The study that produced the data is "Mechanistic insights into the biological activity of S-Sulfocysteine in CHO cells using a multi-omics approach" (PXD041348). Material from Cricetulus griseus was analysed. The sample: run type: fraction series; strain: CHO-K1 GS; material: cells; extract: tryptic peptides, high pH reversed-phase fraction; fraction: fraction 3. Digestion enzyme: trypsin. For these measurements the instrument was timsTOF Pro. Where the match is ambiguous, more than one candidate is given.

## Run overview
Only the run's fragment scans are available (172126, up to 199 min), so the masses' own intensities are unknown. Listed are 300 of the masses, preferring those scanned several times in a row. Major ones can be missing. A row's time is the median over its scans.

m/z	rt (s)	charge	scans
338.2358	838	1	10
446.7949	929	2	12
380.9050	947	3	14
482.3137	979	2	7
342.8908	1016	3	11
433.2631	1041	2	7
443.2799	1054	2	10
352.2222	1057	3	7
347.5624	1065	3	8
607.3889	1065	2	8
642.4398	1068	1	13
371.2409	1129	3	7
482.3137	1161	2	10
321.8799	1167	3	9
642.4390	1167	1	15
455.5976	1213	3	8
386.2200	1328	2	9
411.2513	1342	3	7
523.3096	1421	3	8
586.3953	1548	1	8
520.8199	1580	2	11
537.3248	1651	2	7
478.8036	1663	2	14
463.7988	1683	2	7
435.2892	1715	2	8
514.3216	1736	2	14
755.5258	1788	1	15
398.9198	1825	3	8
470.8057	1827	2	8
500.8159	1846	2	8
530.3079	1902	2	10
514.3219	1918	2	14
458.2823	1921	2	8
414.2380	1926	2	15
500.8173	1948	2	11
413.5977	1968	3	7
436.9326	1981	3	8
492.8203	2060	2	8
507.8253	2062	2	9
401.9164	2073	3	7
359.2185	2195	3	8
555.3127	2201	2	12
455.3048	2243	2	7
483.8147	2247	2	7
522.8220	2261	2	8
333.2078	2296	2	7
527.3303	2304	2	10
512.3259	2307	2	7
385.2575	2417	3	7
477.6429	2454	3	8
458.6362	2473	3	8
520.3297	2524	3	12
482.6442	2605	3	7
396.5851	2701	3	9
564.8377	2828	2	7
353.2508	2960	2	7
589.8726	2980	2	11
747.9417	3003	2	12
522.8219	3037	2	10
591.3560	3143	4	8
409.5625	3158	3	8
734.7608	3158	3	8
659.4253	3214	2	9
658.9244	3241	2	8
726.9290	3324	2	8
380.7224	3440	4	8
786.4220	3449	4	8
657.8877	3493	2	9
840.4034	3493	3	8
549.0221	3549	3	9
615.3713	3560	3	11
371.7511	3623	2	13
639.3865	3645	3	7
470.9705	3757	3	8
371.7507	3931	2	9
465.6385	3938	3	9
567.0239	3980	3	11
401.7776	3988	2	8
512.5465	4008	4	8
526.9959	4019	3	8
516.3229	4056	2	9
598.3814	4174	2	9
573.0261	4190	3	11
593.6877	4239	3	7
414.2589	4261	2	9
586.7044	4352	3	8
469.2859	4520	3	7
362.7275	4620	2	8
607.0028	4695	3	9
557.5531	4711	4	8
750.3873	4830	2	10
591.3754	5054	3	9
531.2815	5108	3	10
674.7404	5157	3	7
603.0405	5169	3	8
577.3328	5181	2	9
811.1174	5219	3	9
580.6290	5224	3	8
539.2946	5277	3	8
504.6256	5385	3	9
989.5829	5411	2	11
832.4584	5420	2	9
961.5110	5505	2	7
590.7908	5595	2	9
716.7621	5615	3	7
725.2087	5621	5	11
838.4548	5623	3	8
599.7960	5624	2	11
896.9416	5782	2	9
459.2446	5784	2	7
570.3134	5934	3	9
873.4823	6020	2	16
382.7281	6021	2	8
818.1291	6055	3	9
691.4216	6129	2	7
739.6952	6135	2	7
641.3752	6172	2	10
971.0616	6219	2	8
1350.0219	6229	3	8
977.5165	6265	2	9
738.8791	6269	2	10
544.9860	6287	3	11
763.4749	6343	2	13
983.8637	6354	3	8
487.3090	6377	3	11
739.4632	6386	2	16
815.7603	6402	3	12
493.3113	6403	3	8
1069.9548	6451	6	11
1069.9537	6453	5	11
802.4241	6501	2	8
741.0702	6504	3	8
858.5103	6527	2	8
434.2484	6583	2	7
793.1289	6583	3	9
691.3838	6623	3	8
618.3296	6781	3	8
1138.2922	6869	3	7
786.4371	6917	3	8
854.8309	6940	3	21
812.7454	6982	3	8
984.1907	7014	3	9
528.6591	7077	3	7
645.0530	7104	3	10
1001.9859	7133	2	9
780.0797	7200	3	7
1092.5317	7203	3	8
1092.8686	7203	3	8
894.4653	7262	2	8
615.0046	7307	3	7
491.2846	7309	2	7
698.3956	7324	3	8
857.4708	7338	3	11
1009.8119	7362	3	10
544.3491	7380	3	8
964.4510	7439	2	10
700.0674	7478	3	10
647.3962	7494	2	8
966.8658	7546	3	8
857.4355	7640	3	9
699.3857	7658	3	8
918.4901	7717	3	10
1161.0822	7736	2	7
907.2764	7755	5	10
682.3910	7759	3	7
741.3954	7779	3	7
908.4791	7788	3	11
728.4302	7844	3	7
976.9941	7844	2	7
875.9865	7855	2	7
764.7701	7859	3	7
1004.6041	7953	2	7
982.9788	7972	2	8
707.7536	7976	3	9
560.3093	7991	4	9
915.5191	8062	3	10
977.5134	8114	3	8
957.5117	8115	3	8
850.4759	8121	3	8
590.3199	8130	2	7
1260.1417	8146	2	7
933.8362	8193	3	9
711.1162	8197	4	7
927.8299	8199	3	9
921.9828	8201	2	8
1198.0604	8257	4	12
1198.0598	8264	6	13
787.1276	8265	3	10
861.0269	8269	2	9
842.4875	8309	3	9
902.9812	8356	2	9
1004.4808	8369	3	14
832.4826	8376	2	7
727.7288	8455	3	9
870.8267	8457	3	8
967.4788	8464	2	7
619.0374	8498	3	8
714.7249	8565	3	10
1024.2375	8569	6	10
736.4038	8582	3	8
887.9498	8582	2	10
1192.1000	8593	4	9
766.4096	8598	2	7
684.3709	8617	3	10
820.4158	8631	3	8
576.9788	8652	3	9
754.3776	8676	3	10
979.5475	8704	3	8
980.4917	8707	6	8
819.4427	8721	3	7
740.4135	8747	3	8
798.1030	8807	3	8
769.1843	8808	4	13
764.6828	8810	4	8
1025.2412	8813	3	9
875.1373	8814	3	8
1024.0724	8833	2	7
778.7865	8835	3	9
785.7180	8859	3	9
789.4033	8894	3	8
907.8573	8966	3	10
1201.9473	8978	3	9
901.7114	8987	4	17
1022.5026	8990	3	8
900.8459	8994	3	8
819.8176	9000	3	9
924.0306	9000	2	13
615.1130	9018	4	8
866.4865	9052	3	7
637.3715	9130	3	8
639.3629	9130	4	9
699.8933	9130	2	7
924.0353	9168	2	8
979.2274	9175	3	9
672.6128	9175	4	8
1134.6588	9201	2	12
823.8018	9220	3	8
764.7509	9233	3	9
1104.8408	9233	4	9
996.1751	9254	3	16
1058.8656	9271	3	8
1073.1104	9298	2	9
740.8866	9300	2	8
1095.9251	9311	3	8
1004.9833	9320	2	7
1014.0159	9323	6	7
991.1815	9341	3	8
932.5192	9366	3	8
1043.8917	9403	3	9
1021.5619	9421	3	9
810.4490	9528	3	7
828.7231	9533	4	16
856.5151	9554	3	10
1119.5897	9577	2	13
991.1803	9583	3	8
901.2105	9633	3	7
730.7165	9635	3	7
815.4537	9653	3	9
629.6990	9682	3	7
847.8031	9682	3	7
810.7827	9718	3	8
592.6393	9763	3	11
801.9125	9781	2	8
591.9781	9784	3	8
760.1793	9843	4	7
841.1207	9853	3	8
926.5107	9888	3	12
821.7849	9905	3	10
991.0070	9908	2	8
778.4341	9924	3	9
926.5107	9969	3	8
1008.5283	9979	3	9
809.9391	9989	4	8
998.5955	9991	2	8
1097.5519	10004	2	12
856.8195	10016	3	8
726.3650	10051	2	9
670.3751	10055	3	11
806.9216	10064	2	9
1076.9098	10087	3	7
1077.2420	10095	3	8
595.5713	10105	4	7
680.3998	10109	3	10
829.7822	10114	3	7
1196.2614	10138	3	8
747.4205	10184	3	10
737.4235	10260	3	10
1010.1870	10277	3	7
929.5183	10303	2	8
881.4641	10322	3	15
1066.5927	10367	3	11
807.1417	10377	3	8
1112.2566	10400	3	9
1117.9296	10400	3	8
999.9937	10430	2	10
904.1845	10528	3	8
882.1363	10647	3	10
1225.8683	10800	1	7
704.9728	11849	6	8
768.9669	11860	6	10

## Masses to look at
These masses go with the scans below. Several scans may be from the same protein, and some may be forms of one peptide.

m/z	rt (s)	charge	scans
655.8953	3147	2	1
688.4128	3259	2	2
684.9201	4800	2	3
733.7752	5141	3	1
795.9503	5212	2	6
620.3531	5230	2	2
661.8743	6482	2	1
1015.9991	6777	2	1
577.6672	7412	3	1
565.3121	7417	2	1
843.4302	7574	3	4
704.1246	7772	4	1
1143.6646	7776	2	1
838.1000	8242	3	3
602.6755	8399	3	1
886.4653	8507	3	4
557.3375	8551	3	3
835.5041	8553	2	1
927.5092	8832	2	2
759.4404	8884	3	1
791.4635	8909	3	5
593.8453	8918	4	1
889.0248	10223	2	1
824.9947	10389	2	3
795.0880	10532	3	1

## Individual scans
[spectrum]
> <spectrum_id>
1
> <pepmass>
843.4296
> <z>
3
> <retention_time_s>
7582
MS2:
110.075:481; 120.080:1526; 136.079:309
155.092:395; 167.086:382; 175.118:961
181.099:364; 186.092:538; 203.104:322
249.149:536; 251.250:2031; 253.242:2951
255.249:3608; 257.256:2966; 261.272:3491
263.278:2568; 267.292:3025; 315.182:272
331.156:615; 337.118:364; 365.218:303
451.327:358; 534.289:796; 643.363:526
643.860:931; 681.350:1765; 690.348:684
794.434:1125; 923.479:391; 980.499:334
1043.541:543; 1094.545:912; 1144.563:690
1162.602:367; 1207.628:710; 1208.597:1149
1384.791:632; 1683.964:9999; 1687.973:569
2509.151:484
Sequence: [TMTpro]-GGDFLEGNIITAAQM[Oxidation]SQVNSR
Est. probability: 0.90
Fragment matches: 681.350 [b4], 120.080 [imm F], 794.434 [b5], 175.118 [y1], 1094.545 [b8], 534.289 [b3], 1207.628 [b9], 1144.563 [y11-CH4SO], 690.348 [y6], 923.479 [b6], 980.499 [b7]

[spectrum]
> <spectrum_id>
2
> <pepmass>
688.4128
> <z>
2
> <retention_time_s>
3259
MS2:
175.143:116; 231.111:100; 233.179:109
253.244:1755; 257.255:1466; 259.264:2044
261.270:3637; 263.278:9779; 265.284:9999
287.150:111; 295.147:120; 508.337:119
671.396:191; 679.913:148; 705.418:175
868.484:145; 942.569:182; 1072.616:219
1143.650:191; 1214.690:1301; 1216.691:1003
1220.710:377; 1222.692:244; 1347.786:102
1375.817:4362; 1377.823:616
Sequence: none found

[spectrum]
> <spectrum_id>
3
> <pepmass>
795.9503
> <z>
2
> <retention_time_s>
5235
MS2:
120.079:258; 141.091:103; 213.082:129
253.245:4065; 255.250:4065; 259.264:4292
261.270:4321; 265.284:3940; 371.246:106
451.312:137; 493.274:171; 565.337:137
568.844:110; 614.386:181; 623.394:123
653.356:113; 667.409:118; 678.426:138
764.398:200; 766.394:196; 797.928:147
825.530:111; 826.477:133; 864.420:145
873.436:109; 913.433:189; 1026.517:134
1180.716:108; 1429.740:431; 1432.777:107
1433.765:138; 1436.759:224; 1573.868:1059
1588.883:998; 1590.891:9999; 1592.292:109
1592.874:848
Sequence: [TMTpro]-MGAADNIYK[TMTpro]
Est. probability: 0.75
Competing matches: [TMTpro]-MGDQQLYK[TMTpro] (confidence 0.15)
The fragments do not clearly separate these candidates.
Fragment matches for the first candidate: 1590.891 [prec], 614.386 [y2], 493.274 [b2], 864.420 [b6], 451.312 [y1]

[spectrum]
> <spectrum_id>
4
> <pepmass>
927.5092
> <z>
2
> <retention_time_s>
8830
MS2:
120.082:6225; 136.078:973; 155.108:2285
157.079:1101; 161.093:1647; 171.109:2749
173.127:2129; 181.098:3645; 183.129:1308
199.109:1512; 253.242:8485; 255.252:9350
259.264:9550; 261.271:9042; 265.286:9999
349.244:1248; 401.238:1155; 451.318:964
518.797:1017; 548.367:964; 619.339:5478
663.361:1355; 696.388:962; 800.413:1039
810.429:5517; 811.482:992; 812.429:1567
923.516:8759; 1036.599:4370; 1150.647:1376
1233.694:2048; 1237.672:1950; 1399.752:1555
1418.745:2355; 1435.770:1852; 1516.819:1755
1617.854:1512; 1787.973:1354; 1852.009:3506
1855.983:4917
Sequence: [TMTpro]-TQEFILNSPTVTSI
Est. probability: 0.99
Fragment matches: 923.516 [b5], 120.082 [imm F], 810.429 [b4], 1036.599 [b6], 1418.745 [b10-NH3], 1237.672 [b8], 1435.770 [b10], 1516.819 [b11-H2O], 1150.647 [b7], 663.361 [b3], 401.238 [y4-H2O], 800.413 [y8-H2O]

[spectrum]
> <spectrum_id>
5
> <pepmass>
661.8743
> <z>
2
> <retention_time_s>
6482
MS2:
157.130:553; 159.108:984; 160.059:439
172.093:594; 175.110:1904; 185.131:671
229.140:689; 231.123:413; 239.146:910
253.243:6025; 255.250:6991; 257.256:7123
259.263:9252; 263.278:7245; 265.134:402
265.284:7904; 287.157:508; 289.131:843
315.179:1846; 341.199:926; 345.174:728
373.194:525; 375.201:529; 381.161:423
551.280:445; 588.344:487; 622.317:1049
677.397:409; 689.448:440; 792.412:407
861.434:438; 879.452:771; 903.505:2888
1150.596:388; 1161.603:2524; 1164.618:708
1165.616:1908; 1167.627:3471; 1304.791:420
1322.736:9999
Sequence: [TMTpro]-DMALGSVLGR
Est. probability: 0.90
Fragment matches: 1322.736 [prec], 903.505 [y9], 622.317 [b3], 879.452 [b6], 588.344 [y6], 551.280 [b2]

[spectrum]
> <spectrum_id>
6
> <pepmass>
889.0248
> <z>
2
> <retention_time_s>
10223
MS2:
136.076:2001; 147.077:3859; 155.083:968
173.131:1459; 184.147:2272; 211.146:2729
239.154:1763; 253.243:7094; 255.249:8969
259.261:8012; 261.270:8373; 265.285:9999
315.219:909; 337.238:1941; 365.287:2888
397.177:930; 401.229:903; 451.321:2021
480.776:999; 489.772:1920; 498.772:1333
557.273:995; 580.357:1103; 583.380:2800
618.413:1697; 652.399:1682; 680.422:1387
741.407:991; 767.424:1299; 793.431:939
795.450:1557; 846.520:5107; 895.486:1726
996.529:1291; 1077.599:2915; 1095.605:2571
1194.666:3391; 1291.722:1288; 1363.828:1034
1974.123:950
Sequence: [TMTpro]-AYLDQTVVPILLQ
Est. probability: 0.99
Fragment matches: 147.077 [y1], 1194.666 [b8], 1077.599 [b7-H2O], 583.380 [y5], 1095.605 [b7], 136.076 [imm Y], 895.486 [b5], 652.399 [b3], 767.424 [b4], 996.529 [b6], 1291.722 [b9]

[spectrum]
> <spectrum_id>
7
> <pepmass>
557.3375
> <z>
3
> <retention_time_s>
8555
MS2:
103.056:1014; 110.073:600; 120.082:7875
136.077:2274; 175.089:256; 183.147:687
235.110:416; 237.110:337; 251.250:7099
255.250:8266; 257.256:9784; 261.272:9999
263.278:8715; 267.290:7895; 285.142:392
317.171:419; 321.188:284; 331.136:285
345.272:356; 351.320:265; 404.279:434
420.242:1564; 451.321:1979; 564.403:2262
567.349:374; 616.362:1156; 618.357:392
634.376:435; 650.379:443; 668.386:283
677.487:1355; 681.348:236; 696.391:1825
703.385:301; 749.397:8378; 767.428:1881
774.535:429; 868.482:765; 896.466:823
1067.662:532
Sequence: [TMTpro]-DLTDFPLIK[TMTpro]
Est. probability: 0.99
Fragment matches: 749.397 [b4], 120.082 [imm F], 564.403 [y2], 451.321 [y1], 420.242 [b1], 677.487 [y3], 616.362 [b3-H2O], 896.466 [b5], 634.376 [b3], 774.535 [y4]

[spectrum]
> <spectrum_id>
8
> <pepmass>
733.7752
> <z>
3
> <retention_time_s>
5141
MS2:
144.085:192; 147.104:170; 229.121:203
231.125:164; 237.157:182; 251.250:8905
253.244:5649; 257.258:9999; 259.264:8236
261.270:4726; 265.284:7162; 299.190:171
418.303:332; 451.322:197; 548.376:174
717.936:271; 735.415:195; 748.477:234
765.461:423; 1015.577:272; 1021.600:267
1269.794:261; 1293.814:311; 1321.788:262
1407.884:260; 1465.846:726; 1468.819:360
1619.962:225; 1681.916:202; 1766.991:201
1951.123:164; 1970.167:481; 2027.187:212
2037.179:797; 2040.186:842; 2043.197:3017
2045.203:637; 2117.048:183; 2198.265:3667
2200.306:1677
Sequence: [TMTpro]-IVENEK[TMTpro]INAEK[TMTpro]
Est. probability: 0.75
Fragment matches: 418.303 [b1], 1293.814 [y6-NH3], 717.936 [b7^2+], 1321.788 [b6], 1619.962 [b9], 451.322 [y1]

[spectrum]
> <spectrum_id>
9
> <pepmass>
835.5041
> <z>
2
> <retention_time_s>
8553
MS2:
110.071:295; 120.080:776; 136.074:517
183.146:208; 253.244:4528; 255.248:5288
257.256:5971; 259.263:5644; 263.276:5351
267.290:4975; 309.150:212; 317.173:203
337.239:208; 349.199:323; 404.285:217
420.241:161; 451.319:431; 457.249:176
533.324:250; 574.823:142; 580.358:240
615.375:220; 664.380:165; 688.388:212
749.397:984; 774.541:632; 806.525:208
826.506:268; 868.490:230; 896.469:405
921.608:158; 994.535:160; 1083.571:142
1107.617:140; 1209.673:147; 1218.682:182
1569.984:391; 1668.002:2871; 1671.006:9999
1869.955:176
The same neutral mass as scan 7, in a different charge state and at about the same time. Shared peaks include that scan's b1, b4, b5, y1 and y4.
Sequence: [TMTpro]-DLTDFPLIK[TMTpro]
Est. probability: 0.90
Fragment matches: 749.397 [b4], 120.080 [imm F], 774.541 [y4], 451.319 [y1], 896.469 [b5], 826.506 [prec-H2O^2+], 533.324 [b2], 420.241 [b1], 921.608 [y5]

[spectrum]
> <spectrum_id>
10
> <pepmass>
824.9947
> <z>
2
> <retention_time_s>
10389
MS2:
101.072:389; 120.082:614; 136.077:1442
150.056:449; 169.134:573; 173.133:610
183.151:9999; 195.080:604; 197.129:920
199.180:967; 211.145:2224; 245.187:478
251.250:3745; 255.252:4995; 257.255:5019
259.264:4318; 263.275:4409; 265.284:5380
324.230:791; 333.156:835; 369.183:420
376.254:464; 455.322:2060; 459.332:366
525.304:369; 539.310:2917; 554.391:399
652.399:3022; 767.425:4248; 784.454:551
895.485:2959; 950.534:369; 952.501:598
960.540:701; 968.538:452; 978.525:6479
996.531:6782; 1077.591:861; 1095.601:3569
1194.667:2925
Relative to scan 6, the neutral mass is about 128.06 Da lighter. Shared peaks include scan 6's b3, b4, b5, b6, b7 and b8. Shifted by that mass: scan 6's y5 to 455.322 (y4 here).
Sequence: [TMTpro]-AYLDQTVVPILL
Est. probability: 0.99
Fragment matches: 183.151 [internal-PI-CO], 996.531 [b6], 978.525 [b6-H2O], 767.425 [b4], 1095.601 [b7], 652.399 [b3], 895.485 [b5], 1194.667 [b8], 539.310 [b2], 211.145 [internal-PI], 455.322 [y4], 136.077 [imm Y], 197.129 [internal-VP], 1077.591 [b7-H2O], 324.230 [internal-PIL], 169.134 [internal-VP-CO], 245.187 [y2], 376.254 [b1], 968.538 [a6], 554.391 [y5], 101.072 [imm Q]

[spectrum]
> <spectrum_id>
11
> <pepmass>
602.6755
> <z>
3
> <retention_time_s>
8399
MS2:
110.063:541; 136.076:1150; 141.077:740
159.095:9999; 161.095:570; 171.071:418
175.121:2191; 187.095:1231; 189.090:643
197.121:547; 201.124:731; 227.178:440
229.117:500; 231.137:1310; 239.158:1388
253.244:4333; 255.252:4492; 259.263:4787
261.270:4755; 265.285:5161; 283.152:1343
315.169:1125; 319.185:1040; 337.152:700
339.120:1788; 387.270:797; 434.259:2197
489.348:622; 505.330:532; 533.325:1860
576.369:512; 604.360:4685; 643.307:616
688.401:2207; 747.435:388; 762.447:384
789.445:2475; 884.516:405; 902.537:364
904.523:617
Sequence: [TMTpro]-EVAWNLTSVDLVR
Est. probability: 0.99
Fragment matches: 604.360 [b3], 789.445 [y7], 688.401 [y6], 434.259 [b1], 175.121 [y1], 533.325 [b2], 387.270 [y3], 505.330 [a2], 576.369 [a3], 884.516 [y8-H2O], 902.537 [y8]

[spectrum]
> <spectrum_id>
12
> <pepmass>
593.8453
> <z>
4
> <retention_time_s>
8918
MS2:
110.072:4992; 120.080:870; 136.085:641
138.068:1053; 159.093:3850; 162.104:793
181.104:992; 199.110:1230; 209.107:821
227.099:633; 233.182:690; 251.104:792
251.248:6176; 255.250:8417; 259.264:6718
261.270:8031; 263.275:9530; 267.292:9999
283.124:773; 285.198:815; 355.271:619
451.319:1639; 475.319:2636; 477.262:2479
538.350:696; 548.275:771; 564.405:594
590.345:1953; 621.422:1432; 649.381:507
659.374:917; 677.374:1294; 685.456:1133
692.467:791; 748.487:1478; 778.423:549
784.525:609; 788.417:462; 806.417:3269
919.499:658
Sequence: [TMTpro]-GDLSELPELHALTAGLK[TMTpro]
Est. probability: 0.99
Fragment matches: 110.072 [imm H], 806.417 [b5], 477.262 [b2], 590.345 [b3], 451.319 [y1], 621.422 [y3], 677.374 [b4], 659.374 [b4-H2O], 692.467 [y4], 919.499 [b6], 564.405 [y2], 778.423 [a5], 649.381 [a4], 788.417 [b5-H2O]

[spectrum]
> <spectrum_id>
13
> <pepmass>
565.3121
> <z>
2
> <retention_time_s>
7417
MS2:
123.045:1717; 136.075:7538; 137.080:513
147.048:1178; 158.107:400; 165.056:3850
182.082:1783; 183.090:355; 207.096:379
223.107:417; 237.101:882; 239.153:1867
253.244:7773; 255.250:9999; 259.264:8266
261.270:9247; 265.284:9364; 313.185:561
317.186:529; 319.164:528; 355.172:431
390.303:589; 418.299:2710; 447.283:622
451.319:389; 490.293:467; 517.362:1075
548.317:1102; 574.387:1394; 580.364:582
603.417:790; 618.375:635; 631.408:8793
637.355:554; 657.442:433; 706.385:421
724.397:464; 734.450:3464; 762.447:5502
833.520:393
Sequence: [TMTpro]-LVGGMVSY
Est. probability: 0.99
Fragment matches: 631.408 [b4], 136.075 [imm Y], 762.447 [b5], 734.450 [a5], 418.299 [b1], 182.082 [y1], 574.387 [b3], 517.362 [b2], 603.417 [a4], 390.303 [a1], 137.080 [imm Y iso1]

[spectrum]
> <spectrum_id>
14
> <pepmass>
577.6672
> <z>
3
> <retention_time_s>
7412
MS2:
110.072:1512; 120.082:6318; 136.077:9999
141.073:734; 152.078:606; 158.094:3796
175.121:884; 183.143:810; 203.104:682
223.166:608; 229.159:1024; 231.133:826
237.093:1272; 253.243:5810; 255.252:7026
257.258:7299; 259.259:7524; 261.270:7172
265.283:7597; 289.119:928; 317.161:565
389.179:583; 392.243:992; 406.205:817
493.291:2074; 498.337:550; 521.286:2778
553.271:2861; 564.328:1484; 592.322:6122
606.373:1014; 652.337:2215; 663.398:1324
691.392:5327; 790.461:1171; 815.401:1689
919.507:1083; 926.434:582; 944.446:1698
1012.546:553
Sequence: [TMTpro]-STLIGEDVNPLIR
Est. probability: 0.90
Fragment matches: 158.094 [y1-NH3], 493.291 [b2], 606.373 [b3], 392.243 [b1], 175.121 [y1], 1012.546 [y9], 498.337 [y4]
Probably mixed in: [TMTpro]-SEAVVEYVFSGSR/3 at m/z 578.64, with 406.205 [y4], 521.286 [b2], 553.271 [y5], 592.322 [b3], 652.337 [y6], 691.392 [b4], 790.461 [b5], 815.401 [y7], 944.446 [y8]

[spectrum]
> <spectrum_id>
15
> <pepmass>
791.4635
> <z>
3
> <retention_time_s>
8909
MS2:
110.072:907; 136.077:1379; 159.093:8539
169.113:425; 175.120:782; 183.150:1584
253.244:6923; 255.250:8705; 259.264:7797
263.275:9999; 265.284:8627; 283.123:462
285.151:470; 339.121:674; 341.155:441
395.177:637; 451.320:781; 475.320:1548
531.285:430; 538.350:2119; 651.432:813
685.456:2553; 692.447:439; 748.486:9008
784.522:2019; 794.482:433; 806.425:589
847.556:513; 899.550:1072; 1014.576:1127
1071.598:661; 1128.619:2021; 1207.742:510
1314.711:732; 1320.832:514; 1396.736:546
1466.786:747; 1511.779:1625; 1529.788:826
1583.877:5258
Sequence: [TMTpro]-GDLSELPELHALTAGLK[TMTpro]
Est. probability: 0.60
Fragment matches: 110.072 [imm H], 451.320 [y1], 1466.786 [b11], 806.425 [b5]

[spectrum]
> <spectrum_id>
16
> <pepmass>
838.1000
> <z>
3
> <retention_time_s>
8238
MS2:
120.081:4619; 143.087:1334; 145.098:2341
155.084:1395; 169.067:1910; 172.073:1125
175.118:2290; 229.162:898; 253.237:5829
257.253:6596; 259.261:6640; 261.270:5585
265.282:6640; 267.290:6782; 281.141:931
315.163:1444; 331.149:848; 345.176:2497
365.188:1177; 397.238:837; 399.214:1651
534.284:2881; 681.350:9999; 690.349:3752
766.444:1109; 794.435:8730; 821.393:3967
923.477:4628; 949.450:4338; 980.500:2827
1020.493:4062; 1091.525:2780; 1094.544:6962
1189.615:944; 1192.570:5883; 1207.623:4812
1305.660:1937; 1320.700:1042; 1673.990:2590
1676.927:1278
Relative to scan 1, this peptide measures about 15.99 Da lighter. The peaks in common include that scan's b4, b5, b6, b7, b8, b9, y1 and y6.
Sequence: [TMTpro]-GGDFLEGNIITAAQMSQVNSR
Est. probability: 0.99
Fragment matches: 681.350 [b4], 794.435 [b5], 1094.544 [b8], 1192.570 [y11], 1207.623 [b9], 923.477 [b6], 120.081 [imm F], 949.450 [y8], 1020.493 [y9], 821.393 [y7], 690.349 [y6], 534.284 [b3], 980.500 [b7], 1091.525 [y10], 175.118 [y1], 1305.660 [y12], 315.163 [internal-SQV], 172.073 [internal-GN], 766.444 [a5], 1320.700 [b10], 1189.615 [b9-H2O]

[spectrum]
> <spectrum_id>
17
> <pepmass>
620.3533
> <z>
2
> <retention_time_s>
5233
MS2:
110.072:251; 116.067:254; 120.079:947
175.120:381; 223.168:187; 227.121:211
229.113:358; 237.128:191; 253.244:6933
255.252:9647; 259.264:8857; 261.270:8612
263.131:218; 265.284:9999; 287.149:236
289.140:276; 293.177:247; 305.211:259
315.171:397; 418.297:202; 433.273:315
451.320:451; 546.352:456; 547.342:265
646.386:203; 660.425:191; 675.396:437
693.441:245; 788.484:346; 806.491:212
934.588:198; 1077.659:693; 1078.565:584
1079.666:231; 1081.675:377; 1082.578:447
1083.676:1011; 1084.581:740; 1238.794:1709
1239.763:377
Sequence: [TMTpro]-SFLVGDAAR
Est. probability: 0.60
Fragment matches: 120.079 [imm F], 175.120 [y1]

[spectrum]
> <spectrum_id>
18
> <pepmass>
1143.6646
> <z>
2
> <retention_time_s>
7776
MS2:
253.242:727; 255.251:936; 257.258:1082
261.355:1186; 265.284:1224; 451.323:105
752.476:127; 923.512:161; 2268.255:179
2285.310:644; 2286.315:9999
Sequence: [TMTpro]-TQEFILNSPTVTSIK[TMTpro]
Est. probability: 0.60
Fragment matches: 2286.315 [prec], 923.512 [b5], 752.476 [y4], 451.323 [y1]

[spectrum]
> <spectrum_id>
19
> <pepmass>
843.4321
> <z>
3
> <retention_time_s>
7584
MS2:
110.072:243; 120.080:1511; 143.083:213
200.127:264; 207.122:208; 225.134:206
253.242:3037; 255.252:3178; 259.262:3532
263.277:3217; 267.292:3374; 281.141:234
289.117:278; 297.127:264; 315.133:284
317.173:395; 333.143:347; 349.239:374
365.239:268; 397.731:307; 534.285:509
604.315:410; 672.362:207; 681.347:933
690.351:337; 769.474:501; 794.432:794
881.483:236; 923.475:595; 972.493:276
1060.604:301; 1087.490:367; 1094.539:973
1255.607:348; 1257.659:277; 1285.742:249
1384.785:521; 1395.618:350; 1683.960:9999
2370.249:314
Same precursor as scan 1 and at about the same time. Shared peaks include that scan's b3, b4, b5, b6, b8 and y6.
Sequence: [TMTpro]-GGDFLEGNIITAAQM[Oxidation]SQVNSR
Est. probability: 0.90
Fragment matches: 120.080 [imm F], 1094.539 [b8], 681.347 [b4], 794.432 [b5], 923.475 [b6], 534.285 [b3], 690.351 [y6]

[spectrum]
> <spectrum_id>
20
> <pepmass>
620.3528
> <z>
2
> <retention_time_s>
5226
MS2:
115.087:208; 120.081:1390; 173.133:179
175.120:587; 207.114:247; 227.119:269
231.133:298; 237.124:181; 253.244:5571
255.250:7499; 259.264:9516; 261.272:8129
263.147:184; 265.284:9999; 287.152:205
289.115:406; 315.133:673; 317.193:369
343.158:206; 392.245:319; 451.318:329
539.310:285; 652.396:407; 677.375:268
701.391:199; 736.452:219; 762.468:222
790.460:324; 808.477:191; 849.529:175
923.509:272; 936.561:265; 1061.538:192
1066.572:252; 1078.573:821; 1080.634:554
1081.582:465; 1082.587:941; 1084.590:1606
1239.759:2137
Sequence: [TMTpro]-SFLVGDAAR
Est. probability: 0.90
Fragment matches: 120.081 [imm F], 175.120 [y1], 652.396 [b3], 317.193 [y3], 392.245 [b1], 539.310 [b2], 923.509 [b6], 701.391 [y7], 808.477 [b5]

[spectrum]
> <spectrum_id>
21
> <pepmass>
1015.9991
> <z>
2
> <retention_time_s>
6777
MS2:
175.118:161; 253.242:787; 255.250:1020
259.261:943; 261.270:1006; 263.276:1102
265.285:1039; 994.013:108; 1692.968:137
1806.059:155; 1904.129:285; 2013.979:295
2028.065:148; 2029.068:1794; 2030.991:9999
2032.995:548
Sequence: [TMTpro]-AFTTWTANAGIEEC[Carbamidomethyl]R
Est. probability: 0.60
Fragment matches: 2030.991 [prec], 175.118 [y1]

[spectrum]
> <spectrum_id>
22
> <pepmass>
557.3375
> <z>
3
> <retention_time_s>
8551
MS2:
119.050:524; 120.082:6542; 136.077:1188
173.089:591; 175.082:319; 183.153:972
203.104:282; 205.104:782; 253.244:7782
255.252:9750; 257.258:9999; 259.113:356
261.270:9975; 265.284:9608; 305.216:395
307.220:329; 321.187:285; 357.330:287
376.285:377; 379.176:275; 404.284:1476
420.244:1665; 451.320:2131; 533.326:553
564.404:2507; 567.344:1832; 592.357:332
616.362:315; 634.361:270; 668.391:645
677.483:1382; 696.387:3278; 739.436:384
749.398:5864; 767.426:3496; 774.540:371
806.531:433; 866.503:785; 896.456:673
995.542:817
Same precursor as scan 7 and at about the same time. Recurring here: scan 7's b1, b4, b5, y1, y2, y3 and y4.
Sequence: [TMTpro]-DLTDFPLIK[TMTpro]
Est. probability: 0.99
Fragment matches: 120.082 [imm F], 749.398 [b4], 564.404 [y2], 451.320 [y1], 420.244 [b1], 677.483 [y3], 896.456 [b5], 533.326 [b2], 305.216 [whole tag], 774.540 [y4], 616.362 [b3-H2O]
Probably mixed in: [TMTpro]-VYEAVELLK[TMTpro]/3 at m/z 558.01, with 567.344 [b2], 696.387 [b3], 767.426 [b4], 806.531 [y4], 995.542 [b6]

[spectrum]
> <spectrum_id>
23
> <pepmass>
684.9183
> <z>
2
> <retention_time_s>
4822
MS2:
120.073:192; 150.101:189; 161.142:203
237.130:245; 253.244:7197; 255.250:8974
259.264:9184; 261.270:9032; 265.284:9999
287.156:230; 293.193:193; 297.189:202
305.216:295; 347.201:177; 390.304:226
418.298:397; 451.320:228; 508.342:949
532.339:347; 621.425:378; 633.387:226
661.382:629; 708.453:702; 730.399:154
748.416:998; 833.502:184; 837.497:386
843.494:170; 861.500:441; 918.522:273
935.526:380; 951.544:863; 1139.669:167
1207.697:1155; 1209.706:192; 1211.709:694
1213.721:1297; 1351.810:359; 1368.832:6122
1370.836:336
Sequence: [TMTpro]-INESIGK[TMTpro]
Est. probability: 0.90
Fragment matches: 1368.832 [prec], 748.416 [b4], 508.342 [y2], 951.544 [y6], 708.453 [y4], 661.382 [b3], 861.500 [b5], 418.298 [b1], 837.497 [y5], 621.425 [y3], 532.339 [b2], 305.216 [whole tag], 918.522 [b6], 451.320 [y1], 633.387 [a3], 390.304 [a1], 833.502 [a5], 843.494 [b5-H2O], 730.399 [b4-H2O]

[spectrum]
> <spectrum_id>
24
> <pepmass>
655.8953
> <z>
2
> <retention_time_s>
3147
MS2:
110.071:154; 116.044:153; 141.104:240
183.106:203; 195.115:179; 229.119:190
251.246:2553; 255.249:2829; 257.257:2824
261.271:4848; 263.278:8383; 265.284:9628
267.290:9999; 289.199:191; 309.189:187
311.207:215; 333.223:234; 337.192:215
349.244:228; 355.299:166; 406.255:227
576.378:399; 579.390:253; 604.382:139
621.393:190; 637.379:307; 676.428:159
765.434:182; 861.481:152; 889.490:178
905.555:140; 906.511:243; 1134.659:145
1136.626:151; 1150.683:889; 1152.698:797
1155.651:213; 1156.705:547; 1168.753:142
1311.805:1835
Sequence: unassigned

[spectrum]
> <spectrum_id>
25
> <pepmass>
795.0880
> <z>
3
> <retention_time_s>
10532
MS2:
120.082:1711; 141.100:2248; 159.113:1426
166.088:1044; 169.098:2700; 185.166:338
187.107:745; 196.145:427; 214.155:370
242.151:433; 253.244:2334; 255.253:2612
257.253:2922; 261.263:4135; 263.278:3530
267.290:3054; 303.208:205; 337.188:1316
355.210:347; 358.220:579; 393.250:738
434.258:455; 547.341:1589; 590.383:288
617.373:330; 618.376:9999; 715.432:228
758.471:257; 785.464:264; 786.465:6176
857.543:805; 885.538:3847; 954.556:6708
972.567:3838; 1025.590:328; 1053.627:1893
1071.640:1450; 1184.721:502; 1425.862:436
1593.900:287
Sequence: [TMTpro]-EALPGLSSTATSSGNPALYSR
Est. probability: 0.60
Fragment matches: 618.376 [b3], 954.556 [b7-H2O], 885.538 [b6], 972.567 [b7], 857.543 [a6], 434.258 [b1], 590.383 [a3], 715.432 [b4]

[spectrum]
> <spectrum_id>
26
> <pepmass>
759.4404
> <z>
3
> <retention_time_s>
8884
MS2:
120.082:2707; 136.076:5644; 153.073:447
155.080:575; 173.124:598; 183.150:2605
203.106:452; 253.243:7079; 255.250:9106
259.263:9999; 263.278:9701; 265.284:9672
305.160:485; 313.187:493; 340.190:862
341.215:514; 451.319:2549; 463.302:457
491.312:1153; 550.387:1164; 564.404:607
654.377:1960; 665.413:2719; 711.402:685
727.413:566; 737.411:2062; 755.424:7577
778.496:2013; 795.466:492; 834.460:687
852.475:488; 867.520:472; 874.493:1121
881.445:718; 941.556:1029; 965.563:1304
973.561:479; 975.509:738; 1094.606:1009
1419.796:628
Sequence: [TMTpro]-SVYTPLELQYIDVK[TMTpro]
Est. probability: 0.99
Fragment matches: 755.424 [b4], 136.076 [imm Y], 665.413 [y3], 451.319 [y1], 737.411 [b4-H2O], 778.496 [y4], 654.377 [b3], 965.563 [b6], 550.387 [y2], 491.312 [b2], 941.556 [y5], 1094.606 [b7], 834.460 [b5-H2O], 852.475 [b5]

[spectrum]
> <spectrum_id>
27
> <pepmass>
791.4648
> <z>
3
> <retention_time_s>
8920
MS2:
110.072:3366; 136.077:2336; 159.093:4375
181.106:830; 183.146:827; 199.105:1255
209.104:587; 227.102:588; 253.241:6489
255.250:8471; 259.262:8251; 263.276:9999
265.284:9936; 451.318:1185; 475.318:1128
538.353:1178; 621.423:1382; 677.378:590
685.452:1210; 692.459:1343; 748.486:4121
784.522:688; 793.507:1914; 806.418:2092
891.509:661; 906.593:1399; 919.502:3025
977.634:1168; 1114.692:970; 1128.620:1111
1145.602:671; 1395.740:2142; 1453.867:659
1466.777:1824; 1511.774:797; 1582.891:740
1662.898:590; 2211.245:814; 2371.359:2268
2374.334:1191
Same neutral mass as scan 12, in a different charge state and at about the same time. Shared peaks include that scan's b4, b5, b6, y1, y3 and y4.
Sequence: [TMTpro]-GDLSELPELHALTAGLK[TMTpro]
Est. probability: 0.98
Fragment matches: 110.072 [imm H], 919.502 [b6], 1395.740 [b10], 806.418 [b5], 793.507 [y5], 1466.777 [b11], 906.593 [y6], 621.423 [y3], 692.459 [y4], 451.318 [y1], 977.634 [y7], 1114.692 [y8], 1145.602 [b8], 891.509 [a6], 1453.867 [y11], 677.378 [b4], 1662.898 [b13-H2O]

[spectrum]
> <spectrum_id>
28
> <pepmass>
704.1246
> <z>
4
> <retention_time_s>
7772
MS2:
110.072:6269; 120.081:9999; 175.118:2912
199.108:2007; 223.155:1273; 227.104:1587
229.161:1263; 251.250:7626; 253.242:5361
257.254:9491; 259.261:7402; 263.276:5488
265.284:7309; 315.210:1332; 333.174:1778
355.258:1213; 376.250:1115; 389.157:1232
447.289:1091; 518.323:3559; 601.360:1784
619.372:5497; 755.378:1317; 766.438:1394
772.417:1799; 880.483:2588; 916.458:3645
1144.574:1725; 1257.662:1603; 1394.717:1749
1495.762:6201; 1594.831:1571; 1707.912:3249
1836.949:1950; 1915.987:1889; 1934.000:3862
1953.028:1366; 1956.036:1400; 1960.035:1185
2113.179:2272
Sequence: [TMTpro]-AAATFNPELVTHILDGSPENTRR
Est. probability: 0.99
Fragment matches: 120.081 [imm F], 110.072 [imm H], 1495.762 [y13], 619.372 [b4], 1934.000 [y17], 916.458 [y8], 518.323 [b3], 1707.912 [y15], 175.118 [y1], 880.483 [b6], 199.108 [internal-PE-CO], 1836.949 [y16], 1915.987 [y17-H2O], 772.417 [y6], 601.360 [b4-H2O], 1394.717 [y12], 1144.574 [y10], 1257.662 [y11], 227.104 [internal-PE], 1594.831 [y14], 766.438 [b5], 755.378 [y6-NH3], 376.250 [b1], 447.289 [b2]

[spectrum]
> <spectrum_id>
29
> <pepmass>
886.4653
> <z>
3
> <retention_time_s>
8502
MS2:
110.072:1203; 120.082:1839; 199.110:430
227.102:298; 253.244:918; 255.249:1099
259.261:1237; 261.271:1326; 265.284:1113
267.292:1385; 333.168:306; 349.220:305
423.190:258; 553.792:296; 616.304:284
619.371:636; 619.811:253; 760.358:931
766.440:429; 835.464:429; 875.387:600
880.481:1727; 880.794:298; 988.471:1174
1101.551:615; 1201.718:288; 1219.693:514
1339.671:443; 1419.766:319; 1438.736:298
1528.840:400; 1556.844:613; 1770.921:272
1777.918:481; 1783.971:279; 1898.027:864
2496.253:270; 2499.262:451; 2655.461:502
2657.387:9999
Compared with scan 28, the neutral mass is about 156.10 Da lighter. Shared peaks include scan 28's b4, b5 and b6. Moved by the same mass: scan 28's y8 to 760.358 (y7 here), y10 to 988.471 (y9 here), y11 to 1101.551 (y10 here), y13 to 1339.671 (y12 here), y14 to 1438.736 (y13 here).
Sequence: [TMTpro]-AAATFNPELVTHILDGSPENTR
Est. probability: 0.99
Fragment matches: 2657.387 [prec], 120.082 [imm F], 880.481 [b6], 110.072 [imm H], 988.471 [y9], 760.358 [y7], 1898.027 [b15], 619.371 [b4], 1101.551 [y10], 1556.844 [b12], 875.387 [y8], 1777.918 [y16], 1339.671 [y12], 766.440 [b5], 835.464 [b13^2+], 1528.840 [a12], 1419.766 [b11], 1438.736 [y13], 880.794 [prec-NH3^3+], 616.304 [y5], 619.811 [y11^2+]

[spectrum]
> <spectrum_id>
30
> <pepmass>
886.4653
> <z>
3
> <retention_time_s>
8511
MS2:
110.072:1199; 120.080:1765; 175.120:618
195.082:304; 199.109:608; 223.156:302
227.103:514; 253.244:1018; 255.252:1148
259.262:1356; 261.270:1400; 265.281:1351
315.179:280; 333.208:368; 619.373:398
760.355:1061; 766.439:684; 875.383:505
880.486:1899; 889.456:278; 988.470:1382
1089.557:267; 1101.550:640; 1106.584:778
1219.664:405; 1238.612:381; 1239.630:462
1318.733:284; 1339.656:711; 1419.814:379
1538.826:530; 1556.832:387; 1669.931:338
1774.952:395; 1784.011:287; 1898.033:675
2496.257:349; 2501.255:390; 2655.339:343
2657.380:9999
Same precursor as scan 29 and at about the same time. Shared peaks include scan 29's b6, b12, b15, y7, y8, y9, y10 and y12.
Sequence: [TMTpro]-AAATFNPELVTHILDGSPENTR
Est. probability: 0.99
Fragment matches: 2657.380 [prec], 880.486 [b6], 120.080 [imm F], 988.470 [y9], 110.072 [imm H], 760.355 [y7], 1106.584 [b8], 1339.656 [y12], 766.439 [b5], 1898.033 [b15], 1101.550 [y10], 175.120 [y1], 199.109 [internal-PE-CO], 1538.826 [b12-H2O], 227.103 [internal-PE], 875.383 [y8], 1219.664 [b9], 619.373 [b4], 1556.832 [b12], 1238.612 [y11], 1669.931 [b13], 1318.733 [b10], 889.456 [y16^2+], 1089.557 [b8-NH3]

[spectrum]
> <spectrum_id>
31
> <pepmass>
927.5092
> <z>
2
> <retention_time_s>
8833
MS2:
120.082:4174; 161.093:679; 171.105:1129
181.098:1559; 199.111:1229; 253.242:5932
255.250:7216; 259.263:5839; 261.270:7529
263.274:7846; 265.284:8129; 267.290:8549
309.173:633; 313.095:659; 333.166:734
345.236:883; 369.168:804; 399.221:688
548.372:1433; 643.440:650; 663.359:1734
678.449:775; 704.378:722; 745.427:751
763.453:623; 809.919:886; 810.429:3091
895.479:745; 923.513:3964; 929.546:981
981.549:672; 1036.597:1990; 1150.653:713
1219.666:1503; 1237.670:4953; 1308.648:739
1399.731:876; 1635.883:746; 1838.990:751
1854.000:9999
Same precursor as scan 4 and at about the same time. Recurring here: scan 4's b3, b4, b5, b6 and b8.
Sequence: [TMTpro]-TQEFILNSPTVTSI
Est. probability: 0.99
Fragment matches: 1854.000 [prec], 1237.670 [b8], 120.082 [imm F], 923.513 [b5], 810.429 [b4], 1036.597 [b6], 663.359 [b3], 1219.666 [b8-H2O], 1635.883 [b12], 704.378 [y7], 399.221 [internal-PTVT]

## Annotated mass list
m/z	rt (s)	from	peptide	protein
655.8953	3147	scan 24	no label	-
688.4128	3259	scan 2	no label	-
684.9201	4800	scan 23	[TMTpro]-INESIGK[TMTpro]	Acox1
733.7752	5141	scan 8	[TMTpro]-IVENEK[TMTpro]INAEK[TMTpro] (uncertain)	Dpy30, if the peptide is right
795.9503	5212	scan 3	[TMTpro]-MGAADNIYK[TMTpro] (uncertain)	Msh3, if the peptide is right
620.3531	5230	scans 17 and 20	[TMTpro]-SFLVGDAAR	Acox1
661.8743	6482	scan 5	[TMTpro]-DMALGSVLGR	Acox1
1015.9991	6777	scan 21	[TMTpro]-AFTTWTANAGIEEC[Carbamidomethyl]R (uncertain)	Acox1, if the peptide is right
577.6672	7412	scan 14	[TMTpro]-STLIGEDVNPLIR	Msh3
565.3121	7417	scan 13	[TMTpro]-LVGGMVSY	Acox1
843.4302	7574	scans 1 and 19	[TMTpro]-GGDFLEGNIITAAQM[Oxidation]SQVNSR	Acox1
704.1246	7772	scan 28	[TMTpro]-AAATFNPELVTHILDGSPENTRR	Acox1
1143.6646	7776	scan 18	[TMTpro]-TQEFILNSPTVTSIK[TMTpro] (uncertain)	Acox1, if the peptide is right
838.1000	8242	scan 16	[TMTpro]-GGDFLEGNIITAAQMSQVNSR	Acox1
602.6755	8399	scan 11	[TMTpro]-EVAWNLTSVDLVR	Acox1
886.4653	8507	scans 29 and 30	[TMTpro]-AAATFNPELVTHILDGSPENTR	Acox1
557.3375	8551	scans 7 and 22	[TMTpro]-DLTDFPLIK[TMTpro]	Msh3
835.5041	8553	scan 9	[TMTpro]-DLTDFPLIK[TMTpro]	Msh3
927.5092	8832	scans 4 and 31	[TMTpro]-TQEFILNSPTVTSI	Acox1
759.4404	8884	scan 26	[TMTpro]-SVYTPLELQYIDVK[TMTpro]	Msh3
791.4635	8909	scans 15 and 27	[TMTpro]-GDLSELPELHALTAGLK[TMTpro]	Acox1
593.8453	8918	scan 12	[TMTpro]-GDLSELPELHALTAGLK[TMTpro]	Acox1
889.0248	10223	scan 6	[TMTpro]-AYLDQTVVPILLQ	Dpy30
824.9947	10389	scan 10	[TMTpro]-AYLDQTVVPILL	Dpy30
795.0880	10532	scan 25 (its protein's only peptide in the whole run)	[TMTpro]-EALPGLSSTATSSGNPALYSR (uncertain)	Igdcc4, if the peptide is right (rests on one peptide)

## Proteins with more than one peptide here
- Scans 1, 4, 5, 11, 12, 13, 16, 19, 20, 23, 27, 28, 29, 30 and 31: 10 peptides of Acyl-coenzyme A oxidase (Acox1, A0A9J7JNW1). These scans cover residues 10-32, 160-173, 283-291, 355-378, 447-454, 513-525, 571-591 and 614-623 of its 661 residues. Scans 15, 17, 18 and 21 may belong here too.
- Scans 6 and 10: 2 peptides of Protein dpy-30 homolog (Dpy30, G3HEW0). These scans cover residues 55-67 of its 99 residues. Scan 8 may belong here too.
- Scans 7, 9, 14, 22 and 26: 3 peptides of DNA mismatch repair protein MSH3 (Msh3, A0A9J7FHA3). These scans cover residues 185-198, 295-307 and 663-671 of its 1089 residues. Scan 3 may belong here too.